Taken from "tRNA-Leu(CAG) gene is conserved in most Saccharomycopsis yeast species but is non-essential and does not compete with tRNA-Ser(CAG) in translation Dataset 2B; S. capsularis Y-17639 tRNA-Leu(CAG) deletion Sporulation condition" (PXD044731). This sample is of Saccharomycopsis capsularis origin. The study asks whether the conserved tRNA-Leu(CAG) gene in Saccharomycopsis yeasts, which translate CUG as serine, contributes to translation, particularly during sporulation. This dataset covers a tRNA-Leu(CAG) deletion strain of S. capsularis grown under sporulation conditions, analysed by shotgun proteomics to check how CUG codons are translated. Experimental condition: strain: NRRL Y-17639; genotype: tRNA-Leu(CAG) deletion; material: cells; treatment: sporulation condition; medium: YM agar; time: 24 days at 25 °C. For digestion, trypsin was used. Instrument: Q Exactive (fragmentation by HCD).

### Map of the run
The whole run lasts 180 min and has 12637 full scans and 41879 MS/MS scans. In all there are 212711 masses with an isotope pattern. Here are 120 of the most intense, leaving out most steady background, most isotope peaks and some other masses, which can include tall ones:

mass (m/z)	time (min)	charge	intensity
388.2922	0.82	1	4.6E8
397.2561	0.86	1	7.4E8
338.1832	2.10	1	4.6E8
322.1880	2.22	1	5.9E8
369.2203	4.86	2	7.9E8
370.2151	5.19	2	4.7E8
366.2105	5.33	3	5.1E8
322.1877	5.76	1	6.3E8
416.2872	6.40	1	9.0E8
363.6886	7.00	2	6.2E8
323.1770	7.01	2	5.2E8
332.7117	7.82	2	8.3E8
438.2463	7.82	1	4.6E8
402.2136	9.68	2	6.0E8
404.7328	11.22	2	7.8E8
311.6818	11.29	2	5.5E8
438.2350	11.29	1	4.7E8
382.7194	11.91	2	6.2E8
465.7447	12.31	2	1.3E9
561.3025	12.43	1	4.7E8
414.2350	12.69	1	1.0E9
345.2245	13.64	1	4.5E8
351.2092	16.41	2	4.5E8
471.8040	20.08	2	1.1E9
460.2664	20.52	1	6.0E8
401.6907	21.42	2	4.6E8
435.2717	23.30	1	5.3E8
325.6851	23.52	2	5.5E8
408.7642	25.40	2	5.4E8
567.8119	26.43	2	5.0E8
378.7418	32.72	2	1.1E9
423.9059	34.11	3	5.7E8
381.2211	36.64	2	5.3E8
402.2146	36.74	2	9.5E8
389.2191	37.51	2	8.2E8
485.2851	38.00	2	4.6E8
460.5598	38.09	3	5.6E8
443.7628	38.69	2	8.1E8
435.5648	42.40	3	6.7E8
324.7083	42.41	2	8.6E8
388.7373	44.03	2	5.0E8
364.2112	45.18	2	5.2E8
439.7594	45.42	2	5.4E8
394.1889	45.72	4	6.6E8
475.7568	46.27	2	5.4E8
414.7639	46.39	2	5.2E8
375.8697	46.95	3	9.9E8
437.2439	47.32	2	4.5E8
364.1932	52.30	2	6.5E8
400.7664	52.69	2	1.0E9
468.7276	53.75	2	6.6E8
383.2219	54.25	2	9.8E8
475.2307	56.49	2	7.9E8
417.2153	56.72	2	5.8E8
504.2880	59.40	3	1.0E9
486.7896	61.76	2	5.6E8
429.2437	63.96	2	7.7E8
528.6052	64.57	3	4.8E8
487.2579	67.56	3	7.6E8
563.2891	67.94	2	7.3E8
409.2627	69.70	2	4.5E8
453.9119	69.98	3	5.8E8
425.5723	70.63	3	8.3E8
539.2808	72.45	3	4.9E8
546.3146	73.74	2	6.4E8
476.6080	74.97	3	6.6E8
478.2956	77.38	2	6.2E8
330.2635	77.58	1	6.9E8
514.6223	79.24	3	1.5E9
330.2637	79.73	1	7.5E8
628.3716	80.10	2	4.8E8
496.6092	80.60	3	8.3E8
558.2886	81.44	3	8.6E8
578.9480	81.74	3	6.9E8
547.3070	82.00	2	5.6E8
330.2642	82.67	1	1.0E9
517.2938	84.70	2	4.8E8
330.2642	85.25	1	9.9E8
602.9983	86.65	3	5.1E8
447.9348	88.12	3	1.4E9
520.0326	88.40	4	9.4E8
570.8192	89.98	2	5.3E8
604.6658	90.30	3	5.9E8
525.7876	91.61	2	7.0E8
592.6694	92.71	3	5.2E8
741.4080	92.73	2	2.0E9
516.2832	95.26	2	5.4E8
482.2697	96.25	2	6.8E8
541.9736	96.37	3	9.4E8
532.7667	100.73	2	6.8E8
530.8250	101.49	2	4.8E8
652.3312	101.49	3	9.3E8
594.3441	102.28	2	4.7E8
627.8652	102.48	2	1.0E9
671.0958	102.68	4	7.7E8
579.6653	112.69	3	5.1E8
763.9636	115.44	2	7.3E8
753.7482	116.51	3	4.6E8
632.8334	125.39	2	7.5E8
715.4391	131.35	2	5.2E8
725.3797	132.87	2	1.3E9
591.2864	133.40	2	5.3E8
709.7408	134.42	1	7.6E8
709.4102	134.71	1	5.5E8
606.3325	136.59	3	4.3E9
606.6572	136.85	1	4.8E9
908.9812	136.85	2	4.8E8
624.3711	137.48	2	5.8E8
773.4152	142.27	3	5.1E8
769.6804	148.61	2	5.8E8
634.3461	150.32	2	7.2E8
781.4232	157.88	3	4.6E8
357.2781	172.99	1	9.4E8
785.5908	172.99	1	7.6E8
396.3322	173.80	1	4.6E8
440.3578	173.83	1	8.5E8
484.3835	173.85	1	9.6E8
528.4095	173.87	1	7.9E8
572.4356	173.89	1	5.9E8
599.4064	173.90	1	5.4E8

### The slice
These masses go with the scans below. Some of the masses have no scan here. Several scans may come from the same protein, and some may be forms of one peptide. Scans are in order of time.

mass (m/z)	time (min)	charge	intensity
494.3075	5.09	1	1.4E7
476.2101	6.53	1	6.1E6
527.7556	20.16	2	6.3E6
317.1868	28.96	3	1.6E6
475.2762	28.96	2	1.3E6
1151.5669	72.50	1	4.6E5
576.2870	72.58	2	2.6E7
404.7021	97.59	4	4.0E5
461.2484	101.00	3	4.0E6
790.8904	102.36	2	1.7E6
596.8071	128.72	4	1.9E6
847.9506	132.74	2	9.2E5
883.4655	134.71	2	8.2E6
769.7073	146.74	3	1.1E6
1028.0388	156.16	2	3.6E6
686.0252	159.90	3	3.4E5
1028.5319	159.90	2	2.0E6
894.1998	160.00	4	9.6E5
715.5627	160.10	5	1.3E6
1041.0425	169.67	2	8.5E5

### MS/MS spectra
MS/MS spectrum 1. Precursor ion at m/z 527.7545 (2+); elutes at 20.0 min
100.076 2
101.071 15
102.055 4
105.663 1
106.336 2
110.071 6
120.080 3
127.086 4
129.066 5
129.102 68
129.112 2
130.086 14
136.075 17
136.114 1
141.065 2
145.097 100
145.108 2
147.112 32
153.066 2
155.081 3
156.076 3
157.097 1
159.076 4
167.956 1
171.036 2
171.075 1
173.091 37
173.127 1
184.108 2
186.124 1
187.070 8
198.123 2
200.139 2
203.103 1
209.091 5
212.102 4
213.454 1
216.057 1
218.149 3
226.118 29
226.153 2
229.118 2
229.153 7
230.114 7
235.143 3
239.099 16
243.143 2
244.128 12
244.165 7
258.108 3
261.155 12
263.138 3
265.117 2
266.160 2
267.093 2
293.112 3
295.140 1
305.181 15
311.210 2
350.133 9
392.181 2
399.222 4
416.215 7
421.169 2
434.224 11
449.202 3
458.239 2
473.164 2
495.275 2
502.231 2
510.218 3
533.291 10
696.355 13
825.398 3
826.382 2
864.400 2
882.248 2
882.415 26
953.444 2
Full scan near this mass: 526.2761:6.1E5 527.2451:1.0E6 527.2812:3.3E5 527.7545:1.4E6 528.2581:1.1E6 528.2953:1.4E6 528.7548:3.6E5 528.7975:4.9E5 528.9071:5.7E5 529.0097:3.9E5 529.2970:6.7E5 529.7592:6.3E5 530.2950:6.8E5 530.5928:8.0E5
Fragment assignments: internal-AG-CO at 101.071 | immonium E at 102.055 | internal-AG at 129.066 | y1-H2O at 129.102 | y1-NH3 at 130.086 | immonium Y at 136.075 | internal-SA-H2O at 141.065 | a2 at 145.097 | y1 at 147.112 | b2-H2O at 155.081 | internal-SA at 159.076 | b2 at 173.091 | internal-GE at 187.070 | y2-H2O at 200.139 | b3-H2O at 212.102 | y2 at 218.149 | internal-VE at 229.118 | b3 at 230.114 | internal-YV-CO at 235.143 | internal-AGE at 258.108 | internal-YV at 263.138 | internal-EY-CO at 265.117 | internal-EY at 293.112 | y3 at 305.181 | internal-GEY at 350.133 | internal-EYV at 392.181 | y4-H2O at 416.215 | internal-AGEY at 421.169 | y4 at 434.224 | internal-GEYV at 449.202 | y5 at 533.291 | y6 at 696.355 | y7 at 825.398 | y8-H2O at 864.400 | y8 at 882.415 | y9 at 953.444
Ranked matches:
- TAGEYVESAK (confidence 0.99)
Protein: Lipid-binding protein (DASC09_025820, A0AAV5QL26, Saccharomycopsis crataegensis)

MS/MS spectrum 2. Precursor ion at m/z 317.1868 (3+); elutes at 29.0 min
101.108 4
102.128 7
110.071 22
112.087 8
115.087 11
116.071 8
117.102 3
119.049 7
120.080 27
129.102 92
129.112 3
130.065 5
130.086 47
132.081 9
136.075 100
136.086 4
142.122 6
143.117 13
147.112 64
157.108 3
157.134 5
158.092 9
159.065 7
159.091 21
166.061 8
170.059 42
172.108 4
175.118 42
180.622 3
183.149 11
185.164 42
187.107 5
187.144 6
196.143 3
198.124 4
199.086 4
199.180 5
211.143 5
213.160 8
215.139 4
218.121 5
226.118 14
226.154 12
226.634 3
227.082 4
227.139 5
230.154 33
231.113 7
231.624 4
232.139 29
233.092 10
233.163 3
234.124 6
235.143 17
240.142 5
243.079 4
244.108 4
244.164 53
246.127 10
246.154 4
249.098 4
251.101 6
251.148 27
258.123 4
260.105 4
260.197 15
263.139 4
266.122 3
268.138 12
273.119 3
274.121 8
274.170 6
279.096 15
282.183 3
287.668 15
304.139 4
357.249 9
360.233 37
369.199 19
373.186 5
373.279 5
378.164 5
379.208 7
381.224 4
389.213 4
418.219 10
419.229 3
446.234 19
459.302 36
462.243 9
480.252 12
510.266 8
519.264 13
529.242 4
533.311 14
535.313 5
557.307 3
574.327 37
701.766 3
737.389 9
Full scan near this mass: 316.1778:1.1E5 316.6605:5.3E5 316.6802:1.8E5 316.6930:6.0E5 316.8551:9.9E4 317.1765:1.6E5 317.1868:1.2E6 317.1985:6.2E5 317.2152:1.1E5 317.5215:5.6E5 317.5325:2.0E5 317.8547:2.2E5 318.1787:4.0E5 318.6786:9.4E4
Fragment assignments: immonium K at 101.108 | immonium R-NH3 at 112.087 | immonium R at 129.112 | immonium Y at 136.075 | y1-H2O at 157.108 | y1-NH3 at 158.092 | y3-NH3(2+) at 172.108 | y1 at 175.118 | y3(2+) at 180.622 | a2 at 185.164 | b2 at 213.160 | y4(2+) at 230.154 | y2 at 232.139 | y5(2+) at 287.668 | y3 at 360.233 | y6(2+) at 369.199 | internal-VYD at 378.164 | y4 at 459.302 | y5-NH3 at 557.307 | y5 at 574.327 | y6 at 737.389
Ranked matches:
- LVYDVKGR (confidence 0.99)
Protein: 40S ribosomal protein S4 (DASC09_021130, A0AAV5QIW6, Saccharomycopsis crataegensis)

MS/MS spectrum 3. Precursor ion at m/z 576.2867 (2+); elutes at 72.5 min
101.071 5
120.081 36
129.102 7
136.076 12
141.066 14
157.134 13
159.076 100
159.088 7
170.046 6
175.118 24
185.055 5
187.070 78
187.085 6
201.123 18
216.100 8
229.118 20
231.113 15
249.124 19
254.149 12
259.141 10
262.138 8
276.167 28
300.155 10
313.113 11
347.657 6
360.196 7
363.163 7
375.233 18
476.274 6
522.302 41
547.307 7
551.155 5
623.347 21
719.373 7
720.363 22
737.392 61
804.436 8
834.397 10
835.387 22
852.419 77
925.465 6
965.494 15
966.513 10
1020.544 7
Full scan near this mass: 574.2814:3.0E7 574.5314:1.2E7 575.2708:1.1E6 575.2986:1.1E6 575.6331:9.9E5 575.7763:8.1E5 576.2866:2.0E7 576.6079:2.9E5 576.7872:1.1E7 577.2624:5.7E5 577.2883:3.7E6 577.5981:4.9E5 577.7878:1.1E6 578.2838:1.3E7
Fragment assignments: immonium F at 120.081 | a2 at 159.076 | y1 at 175.118 | b2 at 187.070 | internal-VT at 201.123 | internal-LD at 229.118 | internal-TF-H2O at 231.113 | internal-TF at 249.124 | y2-NH3 at 259.141 | y2 at 276.167 | b3 at 300.155 | y6-H2O(2+) at 360.196 | internal-NTF at 363.163 | y3 at 375.233 | y4 at 522.302 | y5 at 623.347 | y6-H2O at 719.373 | y6-NH3 at 720.363 | y6 at 737.392 | y7-NH3 at 835.387 | y7 at 852.419 | y8 at 965.494
Ranked matches:
- DALDNTFVTR (confidence 0.99)
Protein: 40S ribosomal protein S4 (DASC09_021130, A0AAV5QIW6, Saccharomycopsis crataegensis)

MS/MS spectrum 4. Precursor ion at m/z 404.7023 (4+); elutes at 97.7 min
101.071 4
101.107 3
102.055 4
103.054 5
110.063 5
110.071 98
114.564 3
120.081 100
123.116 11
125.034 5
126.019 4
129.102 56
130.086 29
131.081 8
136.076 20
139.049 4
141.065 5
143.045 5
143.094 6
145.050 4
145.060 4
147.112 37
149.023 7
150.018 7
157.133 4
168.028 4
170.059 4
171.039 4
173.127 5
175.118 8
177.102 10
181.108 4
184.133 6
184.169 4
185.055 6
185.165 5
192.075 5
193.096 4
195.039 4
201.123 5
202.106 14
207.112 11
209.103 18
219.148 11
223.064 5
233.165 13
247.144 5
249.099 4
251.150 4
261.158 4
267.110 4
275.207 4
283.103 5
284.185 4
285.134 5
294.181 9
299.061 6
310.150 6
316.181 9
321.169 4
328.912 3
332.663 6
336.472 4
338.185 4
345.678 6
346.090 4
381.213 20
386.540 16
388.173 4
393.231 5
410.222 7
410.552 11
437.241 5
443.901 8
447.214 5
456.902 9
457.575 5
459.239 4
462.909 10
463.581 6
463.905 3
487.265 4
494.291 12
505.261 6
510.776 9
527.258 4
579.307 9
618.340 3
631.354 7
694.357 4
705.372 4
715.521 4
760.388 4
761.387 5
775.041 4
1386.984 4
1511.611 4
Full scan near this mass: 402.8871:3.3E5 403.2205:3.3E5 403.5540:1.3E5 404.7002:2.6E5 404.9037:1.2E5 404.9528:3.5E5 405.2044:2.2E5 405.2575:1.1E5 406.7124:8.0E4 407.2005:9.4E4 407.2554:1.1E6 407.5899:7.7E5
Fragment assignments: immonium K at 101.107 | immonium E at 102.055 | immonium H at 110.071 | immonium F at 120.081 | y1-H2O at 129.102 | y1-NH3 at 130.086 | y1 at 147.112 | internal-LS-CO at 173.127 | internal-AH-CO at 181.108 | internal-LS at 201.123 | internal-AH at 209.103 | internal-FL-CO at 233.165 | internal-EH-H2O at 249.099 | internal-HL at 251.150 | internal-FL at 261.158 | internal-EH at 267.110 | internal-HF at 285.134 | y2 at 294.181 | internal-TAH at 310.150 | y5(2+) at 316.181 | y3 at 381.213 | y9(3+) at 386.540 | y10(3+) at 410.222 | y10(3+)+i at 410.552 | y7(2+) at 437.241 | y11(3+) at 443.901 | y12(3+) at 462.909 | y4 at 494.291 | y8(2+) at 510.776 | internal-HFLE at 527.258 | y9(2+) at 579.307 | y5 at 631.354 | y6 at 760.388
Ranked matches:
- NN(deam)GTAHFLEHLSFK (confidence 0.80)
- N(deam)NGTAHFLEHLSFK (confidence 0.10)
Protein: mitochondrial processing peptidase (DASC09_037340, A0AAV5QP10, Saccharomycopsis crataegensis)

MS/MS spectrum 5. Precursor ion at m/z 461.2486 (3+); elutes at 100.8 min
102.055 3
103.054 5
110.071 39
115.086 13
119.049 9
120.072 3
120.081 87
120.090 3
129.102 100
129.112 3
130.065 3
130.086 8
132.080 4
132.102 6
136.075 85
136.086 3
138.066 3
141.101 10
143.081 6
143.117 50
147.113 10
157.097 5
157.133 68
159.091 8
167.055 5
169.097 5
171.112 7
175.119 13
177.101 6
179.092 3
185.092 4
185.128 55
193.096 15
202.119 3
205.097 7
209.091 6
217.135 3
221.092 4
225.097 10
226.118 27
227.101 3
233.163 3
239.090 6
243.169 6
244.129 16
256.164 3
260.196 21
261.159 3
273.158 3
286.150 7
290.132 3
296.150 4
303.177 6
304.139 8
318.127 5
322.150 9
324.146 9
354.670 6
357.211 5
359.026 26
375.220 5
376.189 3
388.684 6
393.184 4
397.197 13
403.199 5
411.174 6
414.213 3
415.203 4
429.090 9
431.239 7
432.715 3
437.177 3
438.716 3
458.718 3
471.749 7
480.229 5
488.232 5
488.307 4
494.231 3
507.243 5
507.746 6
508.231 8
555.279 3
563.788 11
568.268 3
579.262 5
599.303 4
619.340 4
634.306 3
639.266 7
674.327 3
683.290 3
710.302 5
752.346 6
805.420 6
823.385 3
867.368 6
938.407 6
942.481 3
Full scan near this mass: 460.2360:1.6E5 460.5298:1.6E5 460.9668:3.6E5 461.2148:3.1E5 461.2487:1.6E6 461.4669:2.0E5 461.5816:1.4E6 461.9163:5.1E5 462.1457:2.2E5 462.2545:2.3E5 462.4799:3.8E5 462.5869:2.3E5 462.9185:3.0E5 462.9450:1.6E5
Fragment assignments: immonium H at 110.071 | y1 at 132.102 | a2 at 157.133 | immonium W at 159.091 | b2 at 185.128 | y2-NH3 at 243.169 | b3 at 256.164 | y2 at 260.196 | internal-PSH-H2O at 304.139 | internal-PSH at 322.150 | y3-H2O at 357.211 | y3 at 375.220 | internal-APSH at 393.184 | internal-SHW at 411.174 | b8-H2O(2+) at 438.716 | y7(2+) at 471.749 | y4 at 488.307 | internal-PSHW at 508.231 | y9-NH3(2+) at 555.279 | y9(2+) at 563.788 | internal-HWML at 568.268 | y10(2+) at 599.303 | y5 at 619.340 | internal-PSHWM at 639.266 | y6 at 805.420 | y7 at 942.481
Ranked matches:
- LAAPSHWMLDKL (confidence 0.99)
Protein: 40S ribosomal protein S4 (DASC09_021130, A0AAV5QIW6, Saccharomycopsis crataegensis)

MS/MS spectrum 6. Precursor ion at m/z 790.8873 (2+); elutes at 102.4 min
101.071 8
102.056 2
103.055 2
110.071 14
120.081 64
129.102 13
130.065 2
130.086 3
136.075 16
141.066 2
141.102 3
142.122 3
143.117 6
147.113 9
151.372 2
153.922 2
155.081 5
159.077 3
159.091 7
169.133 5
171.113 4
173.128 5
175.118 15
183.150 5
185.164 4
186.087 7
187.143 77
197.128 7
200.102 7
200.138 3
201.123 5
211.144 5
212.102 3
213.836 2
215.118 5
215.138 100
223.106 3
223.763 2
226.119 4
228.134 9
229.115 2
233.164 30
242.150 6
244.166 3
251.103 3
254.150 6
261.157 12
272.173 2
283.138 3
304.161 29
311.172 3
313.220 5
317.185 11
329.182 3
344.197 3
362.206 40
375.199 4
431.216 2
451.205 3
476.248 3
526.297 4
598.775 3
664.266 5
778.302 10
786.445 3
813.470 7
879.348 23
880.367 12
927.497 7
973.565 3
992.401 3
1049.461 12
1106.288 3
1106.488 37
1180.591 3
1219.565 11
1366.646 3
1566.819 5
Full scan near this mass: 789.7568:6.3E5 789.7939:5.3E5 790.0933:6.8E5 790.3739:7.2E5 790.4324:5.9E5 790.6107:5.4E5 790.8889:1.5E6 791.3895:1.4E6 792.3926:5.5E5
Fragment assignments: immonium E at 102.056 | immonium F at 120.081 | internal-IG-CO at 143.117 | internal-IG at 171.113 | y1 at 175.118 | a2 at 187.143 | b2-H2O at 197.128 | b2 at 215.138 | internal-IGG at 228.134 | internal-IF-CO at 233.164 | internal-IF at 261.157 | y2 at 304.161 | internal-ITN-H2O at 311.172 | internal-ITN at 329.182 | b3-H2O at 344.197 | b3 at 362.206 | internal-FIGG at 375.199 | y5 at 664.266 | y6 at 778.302 | y7 at 879.348 | y9 at 1049.461 | y10 at 1106.488 | y11 at 1219.565 | y12 at 1366.646
Ranked matches:
- TIFIGGITNGM(cam)DER (confidence 0.60)
- TIFIGGITNGMD(cam)ER (confidence 0.15)
These differ only in where the modification sits.
Protein: Nrd1 complex RNA-binding subunit (DASC09_053470, A0AAV5QT17, Saccharomycopsis crataegensis), if the peptide is right

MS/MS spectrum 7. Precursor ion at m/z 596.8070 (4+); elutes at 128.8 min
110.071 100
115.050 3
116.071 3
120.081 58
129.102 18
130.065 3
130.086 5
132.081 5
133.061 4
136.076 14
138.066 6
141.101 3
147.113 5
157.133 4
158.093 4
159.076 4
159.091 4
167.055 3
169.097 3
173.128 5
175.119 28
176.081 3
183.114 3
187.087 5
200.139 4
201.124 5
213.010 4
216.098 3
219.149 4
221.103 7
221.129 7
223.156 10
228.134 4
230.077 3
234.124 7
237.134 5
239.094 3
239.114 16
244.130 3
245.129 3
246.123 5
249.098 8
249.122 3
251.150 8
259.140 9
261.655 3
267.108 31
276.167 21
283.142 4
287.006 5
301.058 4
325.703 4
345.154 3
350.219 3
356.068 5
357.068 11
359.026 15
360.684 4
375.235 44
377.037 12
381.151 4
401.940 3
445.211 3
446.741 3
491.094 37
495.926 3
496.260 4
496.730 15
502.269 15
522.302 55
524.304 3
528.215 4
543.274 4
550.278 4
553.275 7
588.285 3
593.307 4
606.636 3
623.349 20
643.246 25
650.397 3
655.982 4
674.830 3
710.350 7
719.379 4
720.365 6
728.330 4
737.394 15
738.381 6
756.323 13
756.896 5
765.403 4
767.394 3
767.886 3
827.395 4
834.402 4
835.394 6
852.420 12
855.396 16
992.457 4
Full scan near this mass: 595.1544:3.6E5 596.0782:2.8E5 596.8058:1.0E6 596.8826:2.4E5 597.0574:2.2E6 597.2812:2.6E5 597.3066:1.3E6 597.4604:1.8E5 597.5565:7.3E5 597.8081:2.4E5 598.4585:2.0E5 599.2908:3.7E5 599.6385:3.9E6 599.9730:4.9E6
Against scan 3, this peptide measures about 1232.64 Da heavier. Shared peaks include that scan's y1, y2, y3, y4, y5, y6 and y7.
Fragment assignments: immonium H at 110.071 | internal-GG at 115.050 | immonium F at 120.081 | y1-NH3 at 158.093 | internal-VT-CO at 173.128 | y1 at 175.119 | internal-VT-H2O at 183.114 | internal-VT at 201.124 | internal-NT at 216.098 | internal-TF-CO at 221.129 | internal-HI-CO at 223.156 | internal-DN at 230.077 | internal-VH at 237.134 | a2 at 239.114 | internal-KD at 244.130 | b2-H2O at 249.098 | internal-TF at 249.122 | internal-HI at 251.150 | y2-NH3 at 259.140 | y4(2+) at 261.655 | b2 at 267.108 | y2 at 276.167 | internal-LVH at 350.219 | y6-NH3(2+) at 360.684 | y3 at 375.235 | b4 at 381.151 | b9(2+) at 496.730 | y4 at 522.302 | b5 at 528.215 | b10(2+) at 553.275 | y5 at 623.349 | b6 at 643.246 | b12(2+) at 674.830 | b13(2+) at 710.350 | y6-H2O at 719.379 | y6-NH3 at 720.365 | a7 at 728.330 | y6 at 737.394 | b7 at 756.323 | y13-NH3(2+) at 756.896 | y13(2+) at 765.403 | y7-H2O at 834.402 | y7-NH3 at 835.394 | y7 at 852.420 | b8 at 855.396 | b9 at 992.457
Ranked matches:
- HEGGFDLVHIKDALDNTFVTR (confidence 0.99)
Protein: 40S ribosomal protein S4 (DASC09_021130, A0AAV5QIW6, Saccharomycopsis crataegensis)

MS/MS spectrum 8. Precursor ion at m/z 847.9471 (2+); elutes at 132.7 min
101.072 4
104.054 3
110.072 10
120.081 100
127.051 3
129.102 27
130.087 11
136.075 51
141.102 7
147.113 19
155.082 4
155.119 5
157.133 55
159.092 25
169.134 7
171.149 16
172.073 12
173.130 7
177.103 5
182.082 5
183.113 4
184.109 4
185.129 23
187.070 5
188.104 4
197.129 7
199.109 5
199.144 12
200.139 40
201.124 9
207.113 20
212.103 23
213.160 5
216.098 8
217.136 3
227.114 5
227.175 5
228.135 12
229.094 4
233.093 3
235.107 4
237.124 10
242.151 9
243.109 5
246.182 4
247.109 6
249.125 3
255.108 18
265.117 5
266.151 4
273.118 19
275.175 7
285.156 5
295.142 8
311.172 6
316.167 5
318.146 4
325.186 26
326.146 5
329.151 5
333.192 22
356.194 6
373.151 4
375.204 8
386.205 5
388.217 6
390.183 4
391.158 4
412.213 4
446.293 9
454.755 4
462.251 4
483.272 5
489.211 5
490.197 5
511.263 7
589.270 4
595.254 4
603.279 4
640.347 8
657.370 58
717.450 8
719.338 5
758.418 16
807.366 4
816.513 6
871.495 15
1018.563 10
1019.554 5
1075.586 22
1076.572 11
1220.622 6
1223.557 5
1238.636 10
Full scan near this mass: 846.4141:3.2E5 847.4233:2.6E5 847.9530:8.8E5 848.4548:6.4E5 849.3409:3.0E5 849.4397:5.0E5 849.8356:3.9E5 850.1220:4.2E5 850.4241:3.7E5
Fragment assignments: immonium F at 120.081 | y1-H2O at 129.102 | y1-NH3 at 130.087 | immonium Y at 136.075 | y1 at 147.113 | a2 at 157.133 | immonium W at 159.092 | internal-GN at 172.073 | internal-PN-CO at 184.109 | b2 at 185.129 | internal-NT-CO at 188.104 | internal-TP at 199.109 | internal-NL-CO at 200.139 | internal-PN at 212.103 | internal-NT at 216.098 | internal-NL at 228.135 | internal-TY-CO at 237.124 | b3 at 242.151 | internal-TY-H2O at 247.109 | internal-GNT-H2O at 255.108 | internal-TY at 265.117 | internal-GNT at 273.118 | internal-IGN at 285.156 | y2-NH3 at 316.167 | internal-PNL at 325.186 | y2 at 333.192 | b4 at 356.194 | internal-IGNT at 386.205 | internal-PNLW at 511.263 | b6-NH3 at 603.279 | y5-NH3 at 640.347 | y5 at 657.370 | y6 at 758.418 | b8-NH3 at 807.366 | y7 at 871.495 | y8 at 1018.563 | y9 at 1075.586 | y10 at 1238.636
Ranked matches:
- AIGNTYGFLTPNLWK (confidence 0.99)
Protein: Small ribosomal subunit protein uS5 (DASC09_004760, A0AAV5QEY5, Saccharomycopsis crataegensis)

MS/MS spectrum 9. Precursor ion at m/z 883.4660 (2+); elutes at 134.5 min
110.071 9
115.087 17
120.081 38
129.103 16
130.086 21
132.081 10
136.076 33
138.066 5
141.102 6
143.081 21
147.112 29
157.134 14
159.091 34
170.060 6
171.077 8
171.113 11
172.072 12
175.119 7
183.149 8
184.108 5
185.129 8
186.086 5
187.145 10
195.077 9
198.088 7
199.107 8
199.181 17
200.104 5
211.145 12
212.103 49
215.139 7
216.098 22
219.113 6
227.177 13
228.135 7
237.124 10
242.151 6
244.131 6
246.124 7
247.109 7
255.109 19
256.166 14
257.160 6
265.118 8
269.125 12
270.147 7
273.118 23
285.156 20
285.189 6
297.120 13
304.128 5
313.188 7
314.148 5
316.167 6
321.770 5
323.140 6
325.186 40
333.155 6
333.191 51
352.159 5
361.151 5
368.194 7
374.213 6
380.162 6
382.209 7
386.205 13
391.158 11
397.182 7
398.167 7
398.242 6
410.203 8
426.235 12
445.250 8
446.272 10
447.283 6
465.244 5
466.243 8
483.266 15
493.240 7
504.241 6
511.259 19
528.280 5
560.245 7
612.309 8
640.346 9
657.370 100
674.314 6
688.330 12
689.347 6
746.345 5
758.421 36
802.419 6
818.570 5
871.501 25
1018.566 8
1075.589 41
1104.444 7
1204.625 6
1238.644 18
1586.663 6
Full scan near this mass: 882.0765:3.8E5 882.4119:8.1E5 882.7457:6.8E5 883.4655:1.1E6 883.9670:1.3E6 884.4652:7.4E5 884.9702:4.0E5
Against scan 8, the neutral mass is about 71.04 Da heavier. Shared peaks include scan 8's y1, y2, y5, y6, y7, y8, y9 and y10. Moved by the same mass: scan 8's b2 to 256.166 (b3 here), b3 to 313.188 (b4 here).
Fragment assignments: a2 at 115.087 | immonium F at 120.081 | y1-H2O at 129.103 | y1-NH3 at 130.086 | immonium Y at 136.076 | b2 at 143.081 | y1 at 147.112 | internal-AI-CO at 157.134 | immonium W at 159.091 | internal-IG at 171.113 | internal-GN at 172.072 | internal-PN-CO at 184.108 | internal-AI at 185.129 | internal-LT-CO at 187.145 | internal-NT-H2O at 198.088 | internal-TP at 199.107 | internal-PN at 212.103 | internal-LT at 215.139 | internal-NT at 216.098 | internal-NL at 228.135 | internal-TY-CO at 237.124 | internal-AIG at 242.151 | internal-TY-H2O at 247.109 | internal-GNT-H2O at 255.109 | b3 at 256.166 | internal-TY at 265.118 | internal-GNT at 273.118 | internal-IGN at 285.156 | a4 at 285.189 | b4 at 313.188 | y2-NH3 at 316.167 | internal-PNL at 325.186 | y2 at 333.191 | internal-IGNT at 386.205 | b5-NH3 at 410.203 | internal-LTPN at 426.235 | y3 at 446.272 | b6-NH3 at 511.259 | b6 at 528.280 | y5-NH3 at 640.346 | y5 at 657.370 | b7-NH3 at 674.314 | y6 at 758.421 | y7 at 871.501 | y8 at 1018.566 | y9 at 1075.589 | y10 at 1238.644
Ranked matches:
- AAIGNTYGFLTPNLWK (confidence 0.99)
Protein: Small ribosomal subunit protein uS5 (DASC09_004760, A0AAV5QEY5, Saccharomycopsis crataegensis)

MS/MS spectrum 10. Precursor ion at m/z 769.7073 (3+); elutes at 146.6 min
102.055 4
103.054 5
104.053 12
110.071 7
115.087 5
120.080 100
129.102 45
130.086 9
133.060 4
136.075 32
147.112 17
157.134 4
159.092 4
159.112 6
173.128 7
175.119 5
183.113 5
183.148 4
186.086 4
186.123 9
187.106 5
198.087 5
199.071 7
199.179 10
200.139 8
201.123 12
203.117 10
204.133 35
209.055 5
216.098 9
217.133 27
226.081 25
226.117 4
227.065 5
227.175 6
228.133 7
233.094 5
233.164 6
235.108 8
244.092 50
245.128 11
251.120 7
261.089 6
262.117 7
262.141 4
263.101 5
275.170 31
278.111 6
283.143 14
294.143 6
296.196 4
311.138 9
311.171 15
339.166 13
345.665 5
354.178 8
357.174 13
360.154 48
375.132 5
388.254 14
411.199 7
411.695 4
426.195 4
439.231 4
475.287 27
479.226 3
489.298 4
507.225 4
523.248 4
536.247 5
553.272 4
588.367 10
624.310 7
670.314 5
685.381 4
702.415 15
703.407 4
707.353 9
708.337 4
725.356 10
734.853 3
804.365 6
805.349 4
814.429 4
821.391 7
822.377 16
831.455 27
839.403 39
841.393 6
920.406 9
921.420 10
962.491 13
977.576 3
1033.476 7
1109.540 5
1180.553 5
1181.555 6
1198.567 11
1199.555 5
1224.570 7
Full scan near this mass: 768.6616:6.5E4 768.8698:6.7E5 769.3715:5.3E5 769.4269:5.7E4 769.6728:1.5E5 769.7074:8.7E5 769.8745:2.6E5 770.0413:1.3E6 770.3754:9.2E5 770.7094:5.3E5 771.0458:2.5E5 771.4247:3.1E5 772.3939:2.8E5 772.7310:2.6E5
Fragment assignments: immonium E at 102.055 | immonium M at 104.053 | immonium F at 120.080 | y1-H2O at 129.102 | y1-NH3 at 130.086 | immonium Y at 136.075 | y1 at 147.112 | internal-IS-CO at 173.128 | internal-IS-H2O at 183.113 | internal-NA at 186.086 | y2-H2O at 186.123 | y2-NH3 at 187.106 | internal-TN-H2O at 198.087 | internal-NI-CO at 200.139 | internal-IS at 201.123 | y2 at 204.133 | internal-TN at 216.098 | internal-PF-CO at 217.133 | internal-EN-H2O at 226.081 | internal-NI at 228.133 | internal-ME-CO at 233.094 | internal-FD-CO at 235.108 | internal-EN at 244.092 | internal-PF at 245.128 | internal-ME at 261.089 | internal-FD at 263.101 | y3 at 275.170 | internal-YN at 278.111 | internal-FY-CO at 283.143 | internal-FY at 311.138 | internal-ENI-H2O at 339.166 | b6-H2O(2+) at 354.178 | internal-ENI at 357.174 | internal-PFD at 360.154 | internal-MEN at 375.132 | y4 at 388.254 | b7-H2O(2+) at 411.199 | b7-NH3(2+) at 411.695 | b3 at 439.231 | y5 at 475.287 | internal-PFDF at 507.225 | b4-NH3 at 536.247 | b4 at 553.272 | y6 at 588.367 | b5 at 624.310 | y7-NH3 at 685.381 | y7 at 702.415 | b6-H2O at 707.353 | b6-NH3 at 708.337 | b6 at 725.356 | y13(2+) at 734.853 | y8-NH3 at 814.429 | b7-H2O at 821.391 | b7-NH3 at 822.377 | y8 at 831.455 | b7 at 839.403 | y9 at 962.491 | b10-H2O at 1180.553 | b10-H2O+i at 1181.555 | b10 at 1198.567 | y11 at 1224.570
Ranked matches:
- KFYNATNPFDFMENISLAGK (confidence 0.99)
Protein: Ribonucleotide-diphosphate reductase subunit (DASC09_062210, A0AAV5QWD0, Saccharomycopsis crataegensis)

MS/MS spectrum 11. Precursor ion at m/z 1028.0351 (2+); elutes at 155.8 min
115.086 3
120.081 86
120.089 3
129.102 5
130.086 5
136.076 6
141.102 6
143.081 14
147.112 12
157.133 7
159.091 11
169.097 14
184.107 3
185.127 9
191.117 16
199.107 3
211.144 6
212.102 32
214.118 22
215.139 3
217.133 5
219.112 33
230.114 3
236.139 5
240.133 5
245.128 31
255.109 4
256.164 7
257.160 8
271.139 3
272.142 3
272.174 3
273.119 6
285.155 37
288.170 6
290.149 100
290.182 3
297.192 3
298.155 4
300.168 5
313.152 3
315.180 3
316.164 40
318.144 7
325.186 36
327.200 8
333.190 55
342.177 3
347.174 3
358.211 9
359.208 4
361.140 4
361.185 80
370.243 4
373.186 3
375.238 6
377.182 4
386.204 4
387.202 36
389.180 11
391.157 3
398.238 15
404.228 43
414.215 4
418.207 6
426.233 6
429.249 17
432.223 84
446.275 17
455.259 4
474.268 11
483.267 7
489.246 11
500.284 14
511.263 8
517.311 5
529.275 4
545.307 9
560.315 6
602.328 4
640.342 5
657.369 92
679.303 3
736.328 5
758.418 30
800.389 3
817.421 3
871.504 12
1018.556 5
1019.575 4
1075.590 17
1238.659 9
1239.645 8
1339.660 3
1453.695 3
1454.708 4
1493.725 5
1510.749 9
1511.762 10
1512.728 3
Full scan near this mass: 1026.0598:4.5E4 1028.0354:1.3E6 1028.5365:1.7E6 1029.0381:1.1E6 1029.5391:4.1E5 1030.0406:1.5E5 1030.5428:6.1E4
Against scan 9, the neutral mass is about 289.14 Da heavier. The peaks in common include that scan's y1, y2, y3, y5, y6, y7, y9 and y10. Shifted by that mass: that scan's b3 to 545.307 (b6 here), b4 to 602.328 (b7 here), b6 to 817.421 (b9 here).
Fragment assignments: a2 at 115.086 | immonium F at 120.081 | y1-H2O at 129.102 | y1-NH3 at 130.086 | immonium Y at 136.076 | b2 at 143.081 | y1 at 147.112 | internal-AI-CO at 157.133 | immonium W at 159.091 | internal-PN-CO at 184.107 | internal-AI at 185.127 | internal-AF-CO at 191.117 | internal-TP at 199.107 | internal-PN at 212.102 | internal-LT at 215.139 | internal-AF at 219.112 | internal-GNT-H2O at 255.109 | internal-AAI at 256.164 | b3-H2O at 272.142 | internal-LW-CO at 272.174 | internal-GNT at 273.119 | internal-IGN at 285.155 | b3 at 290.149 | internal-LW at 300.168 | internal-TPN at 313.152 | y2-H2O at 315.180 | y2-NH3 at 316.164 | internal-PNL at 325.186 | y2 at 333.190 | b4 at 361.185 | internal-IGNT at 386.204 | a5 at 404.228 | b5-H2O at 414.215 | internal-LTPN at 426.233 | y3-NH3 at 429.249 | b5 at 432.223 | y3 at 446.275 | internal-PNLW at 511.263 | a6 at 517.311 | b6 at 545.307 | y4 at 560.315 | b7 at 602.328 | y5-NH3 at 640.342 | y5 at 657.369 | y6 at 758.418 | b9-NH3 at 800.389 | b9 at 817.421 | y7 at 871.504 | y9 at 1075.590 | y10 at 1238.659 | y13-NH3 at 1493.725 | y13 at 1510.749 | y13+i at 1511.762
Ranked matches:
- AAFAAIGNTYGFLTPNLWK (confidence 0.99)
Protein: Small ribosomal subunit protein uS5 (DASC09_004760, A0AAV5QEY5, Saccharomycopsis crataegensis)

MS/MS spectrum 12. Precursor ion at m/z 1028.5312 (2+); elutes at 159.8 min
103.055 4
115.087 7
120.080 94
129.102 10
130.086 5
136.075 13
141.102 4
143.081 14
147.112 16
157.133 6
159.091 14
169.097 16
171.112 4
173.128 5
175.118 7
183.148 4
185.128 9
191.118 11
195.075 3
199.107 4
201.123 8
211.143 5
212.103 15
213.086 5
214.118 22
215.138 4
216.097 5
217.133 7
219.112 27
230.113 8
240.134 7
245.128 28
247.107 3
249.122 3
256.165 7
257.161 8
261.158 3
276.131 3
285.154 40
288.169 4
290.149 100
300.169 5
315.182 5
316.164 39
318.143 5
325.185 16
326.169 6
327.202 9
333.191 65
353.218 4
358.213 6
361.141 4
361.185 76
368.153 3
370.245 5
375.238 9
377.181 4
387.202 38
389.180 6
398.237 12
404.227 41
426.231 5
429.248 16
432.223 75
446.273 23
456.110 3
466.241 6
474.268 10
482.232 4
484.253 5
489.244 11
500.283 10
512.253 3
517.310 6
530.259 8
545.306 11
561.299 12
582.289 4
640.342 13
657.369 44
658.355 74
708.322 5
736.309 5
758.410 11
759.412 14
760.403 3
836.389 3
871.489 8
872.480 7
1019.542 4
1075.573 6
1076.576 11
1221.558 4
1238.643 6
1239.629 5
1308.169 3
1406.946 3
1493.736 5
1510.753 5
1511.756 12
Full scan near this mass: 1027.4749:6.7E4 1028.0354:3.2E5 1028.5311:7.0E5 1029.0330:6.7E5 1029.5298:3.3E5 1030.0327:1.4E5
Relative to scan 11, the neutral mass is about 0.99 Da heavier. Shared peaks include that scan's b2, b3, b4, b5, b6, y1, y2 and y3. Moved by the same mass: scan 11's y4 to 561.299, y5 to 658.355, y6 to 759.412, y7 to 872.480, y9 to 1076.576.
Fragment assignments: a2 at 115.087 | immonium F at 120.080 | y1-H2O at 129.102 | y1-NH3 at 130.086 | immonium Y at 136.075 | b2 at 143.081 | y1 at 147.112 | internal-AI-CO at 157.133 | immonium W at 159.091 | internal-IG at 171.112 | internal-AI at 185.128 | internal-AF-CO at 191.118 | internal-TP at 199.107 | internal-PN(deam) at 213.086 | internal-LT at 215.138 | internal-NT at 216.097 | internal-AF at 219.112 | internal-AAI at 256.165 | internal-FL at 261.158 | internal-IGN at 285.154 | b3 at 290.149 | internal-LW at 300.169 | y2-H2O at 315.182 | y2-NH3 at 316.164 | internal-PN(deam)L at 326.169 | y2 at 333.191 | b4 at 361.185 | a5 at 404.227 | y3-NH3 at 429.248 | b5 at 432.223 | y3 at 446.273 | a6 at 517.310 | b6 at 545.306 | y4 at 561.299 | y5 at 658.355 | y6 at 759.412 | y7 at 872.480 | y8 at 1019.542 | y9 at 1076.576 | y10 at 1239.629 | y13-H2O at 1493.736 | y13 at 1511.756
Ranked matches:
- AAFAAIGNTYGFLTPN(deam)LWK (confidence 0.98)
Protein: Small ribosomal subunit protein uS5 (DASC09_004760, A0AAV5QEY5, Saccharomycopsis crataegensis)

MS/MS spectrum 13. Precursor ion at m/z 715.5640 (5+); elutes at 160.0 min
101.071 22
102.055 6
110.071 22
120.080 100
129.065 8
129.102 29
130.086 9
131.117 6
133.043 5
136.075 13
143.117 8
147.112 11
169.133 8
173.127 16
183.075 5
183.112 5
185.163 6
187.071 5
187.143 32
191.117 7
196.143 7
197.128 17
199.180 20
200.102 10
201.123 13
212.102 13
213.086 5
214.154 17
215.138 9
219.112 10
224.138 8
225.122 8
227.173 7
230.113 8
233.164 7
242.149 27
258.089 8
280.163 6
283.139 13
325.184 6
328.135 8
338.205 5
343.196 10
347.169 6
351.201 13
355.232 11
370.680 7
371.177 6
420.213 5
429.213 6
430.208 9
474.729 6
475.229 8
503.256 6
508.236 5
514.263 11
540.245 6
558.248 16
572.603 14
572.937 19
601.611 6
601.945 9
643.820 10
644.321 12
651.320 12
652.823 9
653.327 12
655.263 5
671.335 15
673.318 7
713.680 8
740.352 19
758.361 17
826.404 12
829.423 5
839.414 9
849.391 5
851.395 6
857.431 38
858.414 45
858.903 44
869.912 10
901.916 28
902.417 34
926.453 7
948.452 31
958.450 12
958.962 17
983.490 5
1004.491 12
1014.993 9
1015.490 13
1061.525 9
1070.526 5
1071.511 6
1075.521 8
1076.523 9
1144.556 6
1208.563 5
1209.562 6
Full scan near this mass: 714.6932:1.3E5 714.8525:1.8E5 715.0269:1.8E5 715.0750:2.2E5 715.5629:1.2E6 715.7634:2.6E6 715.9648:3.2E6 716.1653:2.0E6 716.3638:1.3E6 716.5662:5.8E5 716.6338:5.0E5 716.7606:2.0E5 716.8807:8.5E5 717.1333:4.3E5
Fragment assignments: immonium Q at 101.071 | immonium E at 102.055 | immonium H at 110.071 | immonium F at 120.080 | y1-H2O at 129.102 | y1-NH3 at 130.086 | immonium C(cam) at 133.043 | immonium Y at 136.075 | y1 at 147.112 | internal-LS-CO at 173.127 | internal-LS-H2O at 183.112 | internal-GE at 187.071 | internal-IT-CO at 187.143 | internal-FA-CO at 191.117 | internal-IT-H2O at 197.128 | internal-LL-CO at 199.180 | internal-LS at 201.123 | internal-QI-CO at 214.154 | internal-IT at 215.138 | internal-FA at 219.112 | internal-LL at 227.173 | internal-QI at 242.149 | internal-PC(cam) at 258.089 | internal-QIT-H2O at 325.184 | internal-QIT at 343.196 | y3 at 351.201 | b8-H2O(2+) at 370.680 | b8-NH3(2+) at 371.177 | b9-H2O(2+) at 420.213 | b5 at 429.213 | y8(2+) at 474.729 | y4 at 514.263 | y13(3+) at 540.245 | b6 at 558.248 | y14(3+) at 572.603 | y14(3+)+i at 572.937 | y15(3+) at 601.611 | y15(3+)+i at 601.945 | y5 at 651.320 | b7-H2O at 653.327 | internal-PC(cam)LHM(ox) at 655.263 | b7 at 671.335 | y11(2+) at 673.318 | b8-H2O at 740.352 | b8 at 758.361 | y14-CH4SO(2+) at 826.404 | b9-H2O at 839.414 | y14-H2O(2+) at 849.391 | y7 at 851.395 | b9 at 857.431 | y14(2+) at 858.414 | y15-CH4SO(2+) at 869.912 | y15(2+) at 901.916 | y15(2+)+i at 902.417 | y16-CH4SO(2+) at 926.453 | y8 at 948.452 | y16(2+) at 958.450 | b10 at 1004.491 | y17(2+) at 1014.993 | y17(2+)+i at 1015.490 | y9 at 1061.525 | b11 at 1075.521 | b11+i at 1076.523 | y10 at 1208.563 | y10+i at 1209.562
Ranked matches:
- KGGEGELSVFAKQITLLSPC(cam)LHM(ox)LPAEHYGFK (confidence 0.90)
Protein: Lysine--tRNA ligase (DASC09_045030, A0AAV5QQV0, Saccharomycopsis crataegensis)

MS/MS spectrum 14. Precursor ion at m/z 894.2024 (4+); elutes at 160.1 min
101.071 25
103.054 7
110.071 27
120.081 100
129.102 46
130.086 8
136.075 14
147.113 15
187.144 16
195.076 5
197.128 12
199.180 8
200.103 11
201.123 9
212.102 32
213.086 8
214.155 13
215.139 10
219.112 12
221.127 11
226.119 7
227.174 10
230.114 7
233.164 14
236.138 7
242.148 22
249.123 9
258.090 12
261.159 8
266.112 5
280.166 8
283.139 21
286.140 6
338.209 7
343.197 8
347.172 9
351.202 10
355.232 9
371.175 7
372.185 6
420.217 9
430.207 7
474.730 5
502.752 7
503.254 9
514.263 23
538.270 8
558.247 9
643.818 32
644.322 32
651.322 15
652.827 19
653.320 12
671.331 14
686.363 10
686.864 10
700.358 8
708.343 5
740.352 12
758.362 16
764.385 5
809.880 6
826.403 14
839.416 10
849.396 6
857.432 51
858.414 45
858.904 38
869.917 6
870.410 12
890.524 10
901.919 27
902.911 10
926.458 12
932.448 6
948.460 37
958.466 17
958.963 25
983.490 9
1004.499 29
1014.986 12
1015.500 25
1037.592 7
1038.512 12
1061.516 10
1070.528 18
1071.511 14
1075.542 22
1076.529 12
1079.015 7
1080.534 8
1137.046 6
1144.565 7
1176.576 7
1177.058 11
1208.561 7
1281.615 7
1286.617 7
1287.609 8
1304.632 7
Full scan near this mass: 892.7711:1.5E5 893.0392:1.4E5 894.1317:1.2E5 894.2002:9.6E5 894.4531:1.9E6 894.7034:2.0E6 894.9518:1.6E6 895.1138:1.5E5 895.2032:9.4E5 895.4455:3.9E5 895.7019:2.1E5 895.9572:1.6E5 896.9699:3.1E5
The same neutral mass as scan 13, at another charge and at about the same time. Shared peaks include scan 13's y5, y8, y8(2+), y10, y14(2+), y15(2+), y16(2+) and y17(2+).
Fragment assignments: immonium Q at 101.071 | immonium H at 110.071 | immonium F at 120.081 | y1-H2O at 129.102 | y1-NH3 at 130.086 | immonium Y at 136.075 | y1 at 147.113 | internal-IT-CO at 187.144 | internal-IT-H2O at 197.128 | internal-LL-CO at 199.180 | internal-LS at 201.123 | internal-QI-CO at 214.155 | internal-IT at 215.139 | internal-FA at 219.112 | b3-NH3 at 226.119 | internal-LL at 227.174 | internal-QI at 242.148 | y4-NH3(2+) at 249.123 | internal-PC(cam) at 258.090 | internal-QIT at 343.197 | y3 at 351.202 | b8-NH3(2+) at 371.175 | b4 at 372.185 | b9-H2O(2+) at 420.217 | y8(2+) at 474.730 | b10(2+) at 502.752 | b10(2+)+i at 503.254 | y4 at 514.263 | b11(2+) at 538.270 | b6 at 558.247 | y5 at 651.322 | b7-H2O at 653.320 | b7 at 671.331 | b8-H2O at 740.352 | b8 at 758.362 | y13(2+) at 809.880 | y14-CH4SO(2+) at 826.403 | b9-H2O at 839.416 | y14-H2O(2+) at 849.396 | b9 at 857.432 | y14(2+) at 858.414 | y15-CH4SO(2+) at 869.917 | y15(2+) at 901.919 | y16-CH4SO(2+) at 926.458 | y8 at 948.460 | y16(2+) at 958.466 | y16(2+)+i at 958.963 | b10 at 1004.499 | y17(2+) at 1014.986 | b11 at 1075.542 | y10 at 1208.561
Ranked matches:
- KGGEGELSVFAKQITLLSPC(cam)LHM(ox)LPAEHYGFK (confidence 0.90)
Protein: Lysine--tRNA ligase (DASC09_045030, A0AAV5QQV0, Saccharomycopsis crataegensis)

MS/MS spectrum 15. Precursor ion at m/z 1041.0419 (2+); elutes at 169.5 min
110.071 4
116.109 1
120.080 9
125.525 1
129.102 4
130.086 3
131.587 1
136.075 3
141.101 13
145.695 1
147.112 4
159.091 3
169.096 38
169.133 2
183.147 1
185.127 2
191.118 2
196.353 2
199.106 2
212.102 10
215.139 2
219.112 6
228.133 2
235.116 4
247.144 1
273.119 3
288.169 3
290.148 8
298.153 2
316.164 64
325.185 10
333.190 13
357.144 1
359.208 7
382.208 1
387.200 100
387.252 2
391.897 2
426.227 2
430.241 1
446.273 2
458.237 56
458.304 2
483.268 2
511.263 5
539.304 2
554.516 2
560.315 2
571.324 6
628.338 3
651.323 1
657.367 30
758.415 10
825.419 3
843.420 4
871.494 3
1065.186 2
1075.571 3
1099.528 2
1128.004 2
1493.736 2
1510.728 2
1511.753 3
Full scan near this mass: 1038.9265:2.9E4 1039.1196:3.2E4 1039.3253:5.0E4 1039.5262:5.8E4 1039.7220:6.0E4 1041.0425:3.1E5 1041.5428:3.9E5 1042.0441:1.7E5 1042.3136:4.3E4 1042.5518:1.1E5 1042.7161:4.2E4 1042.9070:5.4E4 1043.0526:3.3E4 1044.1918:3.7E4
Against scan 11, the neutral mass is about 26.01 Da heavier. The peaks in common include that scan's y1, y2, y3, y4, y5, y6 and y7. Shifted by that mass: that scan's b2 to 169.096, b3 to 316.164, b4 to 387.200, b5 to 458.237, b6 to 571.324.
Fragment assignments: immonium F at 120.080 | y1-H2O at 129.102 | y1-NH3 at 130.086 | immonium Y at 136.075 | a2 at 141.101 | y1 at 147.112 | immonium W at 159.091 | b2 at 169.096 | internal-AI at 185.127 | internal-AF-CO at 191.118 | internal-TP at 199.106 | internal-PN at 212.102 | internal-LT at 215.139 | internal-AF at 219.112 | internal-NL at 228.133 | internal-GNT at 273.119 | a3 at 288.169 | internal-AFA at 290.148 | b3-H2O at 298.153 | b3 at 316.164 | internal-PNL at 325.185 | y2 at 333.190 | a4 at 359.208 | b4 at 387.200 | a5 at 430.241 | y3 at 446.273 | b5 at 458.237 | internal-PNLW at 511.263 | y4 at 560.315 | b6 at 571.324 | b7 at 628.338 | y5 at 657.367 | y6 at 758.415 | b9-H2O at 825.419 | y7 at 871.494 | y13-NH3 at 1493.736
Ranked matches:
- (+26)-AAFAAIGNTYGFLTPNLWK (confidence 0.90)
Protein: Small ribosomal subunit protein uS5 (DASC09_004760, A0AAV5QEY5, Saccharomycopsis crataegensis)

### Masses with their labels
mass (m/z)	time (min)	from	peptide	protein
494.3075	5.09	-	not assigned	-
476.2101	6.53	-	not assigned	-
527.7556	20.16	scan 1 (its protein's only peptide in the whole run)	TAGEYVESAK	Lipid-binding protein (A0AAV5QL26) (rests on one peptide)
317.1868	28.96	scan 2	LVYDVKGR	40S ribosomal protein S4 (A0AAV5QIW6)
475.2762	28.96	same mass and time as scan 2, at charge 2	LVYDVKGR	40S ribosomal protein S4 (A0AAV5QIW6)
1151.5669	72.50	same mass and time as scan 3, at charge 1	DALDNTFVTR	40S ribosomal protein S4 (A0AAV5QIW6)
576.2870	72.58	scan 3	DALDNTFVTR	40S ribosomal protein S4 (A0AAV5QIW6)
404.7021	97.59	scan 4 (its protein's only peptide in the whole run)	NN(deam)GTAHFLEHLSFK (uncertain)	mitochondrial processing peptidase (A0AAV5QP10) (rests on one peptide)
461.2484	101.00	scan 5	LAAPSHWMLDKL	40S ribosomal protein S4 (A0AAV5QIW6)
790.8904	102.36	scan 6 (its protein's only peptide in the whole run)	TIFIGGITNGM(cam)DER (uncertain)	Nrd1 complex RNA-binding subunit (A0AAV5QT17), if the peptide is right (rests on one peptide)
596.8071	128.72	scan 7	HEGGFDLVHIKDALDNTFVTR	40S ribosomal protein S4 (A0AAV5QIW6)
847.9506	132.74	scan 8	AIGNTYGFLTPNLWK	Small ribosomal subunit protein uS5 (A0AAV5QEY5)
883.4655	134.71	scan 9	AAIGNTYGFLTPNLWK	Small ribosomal subunit protein uS5 (A0AAV5QEY5)
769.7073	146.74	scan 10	KFYNATNPFDFMENISLAGK	Ribonucleotide-diphosphate reductase subunit (A0AAV5QWD0)
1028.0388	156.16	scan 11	AAFAAIGNTYGFLTPNLWK	Small ribosomal subunit protein uS5 (A0AAV5QEY5)
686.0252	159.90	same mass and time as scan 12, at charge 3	AAFAAIGNTYGFLTPN(deam)LWK	Small ribosomal subunit protein uS5 (A0AAV5QEY5)
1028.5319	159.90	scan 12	AAFAAIGNTYGFLTPN(deam)LWK	Small ribosomal subunit protein uS5 (A0AAV5QEY5)
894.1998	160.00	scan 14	KGGEGELSVFAKQITLLSPC(cam)LHM(ox)LPAEHYGFK	Lysine--tRNA ligase (A0AAV5QQV0)
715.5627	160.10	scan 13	KGGEGELSVFAKQITLLSPC(cam)LHM(ox)LPAEHYGFK	Lysine--tRNA ligase (A0AAV5QQV0)
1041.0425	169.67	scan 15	(+26)-AAFAAIGNTYGFLTPNLWK	Small ribosomal subunit protein uS5 (A0AAV5QEY5)

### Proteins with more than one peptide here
- Scans 2, 3, 5 and 7: 4 peptides of 40S ribosomal protein S4 (DASC09_021130, A0AAV5QIW6, Saccharomycopsis crataegensis). These scans cover residues 12-23, 101-108 and 201-221 of its 263 residues.
- Scans 8, 9, 11, 12 and 15: 3 peptides of Small ribosomal subunit protein uS5 (DASC09_004760, A0AAV5QEY5, Saccharomycopsis crataegensis). These scans cover residues 205-223 of its 243 residues.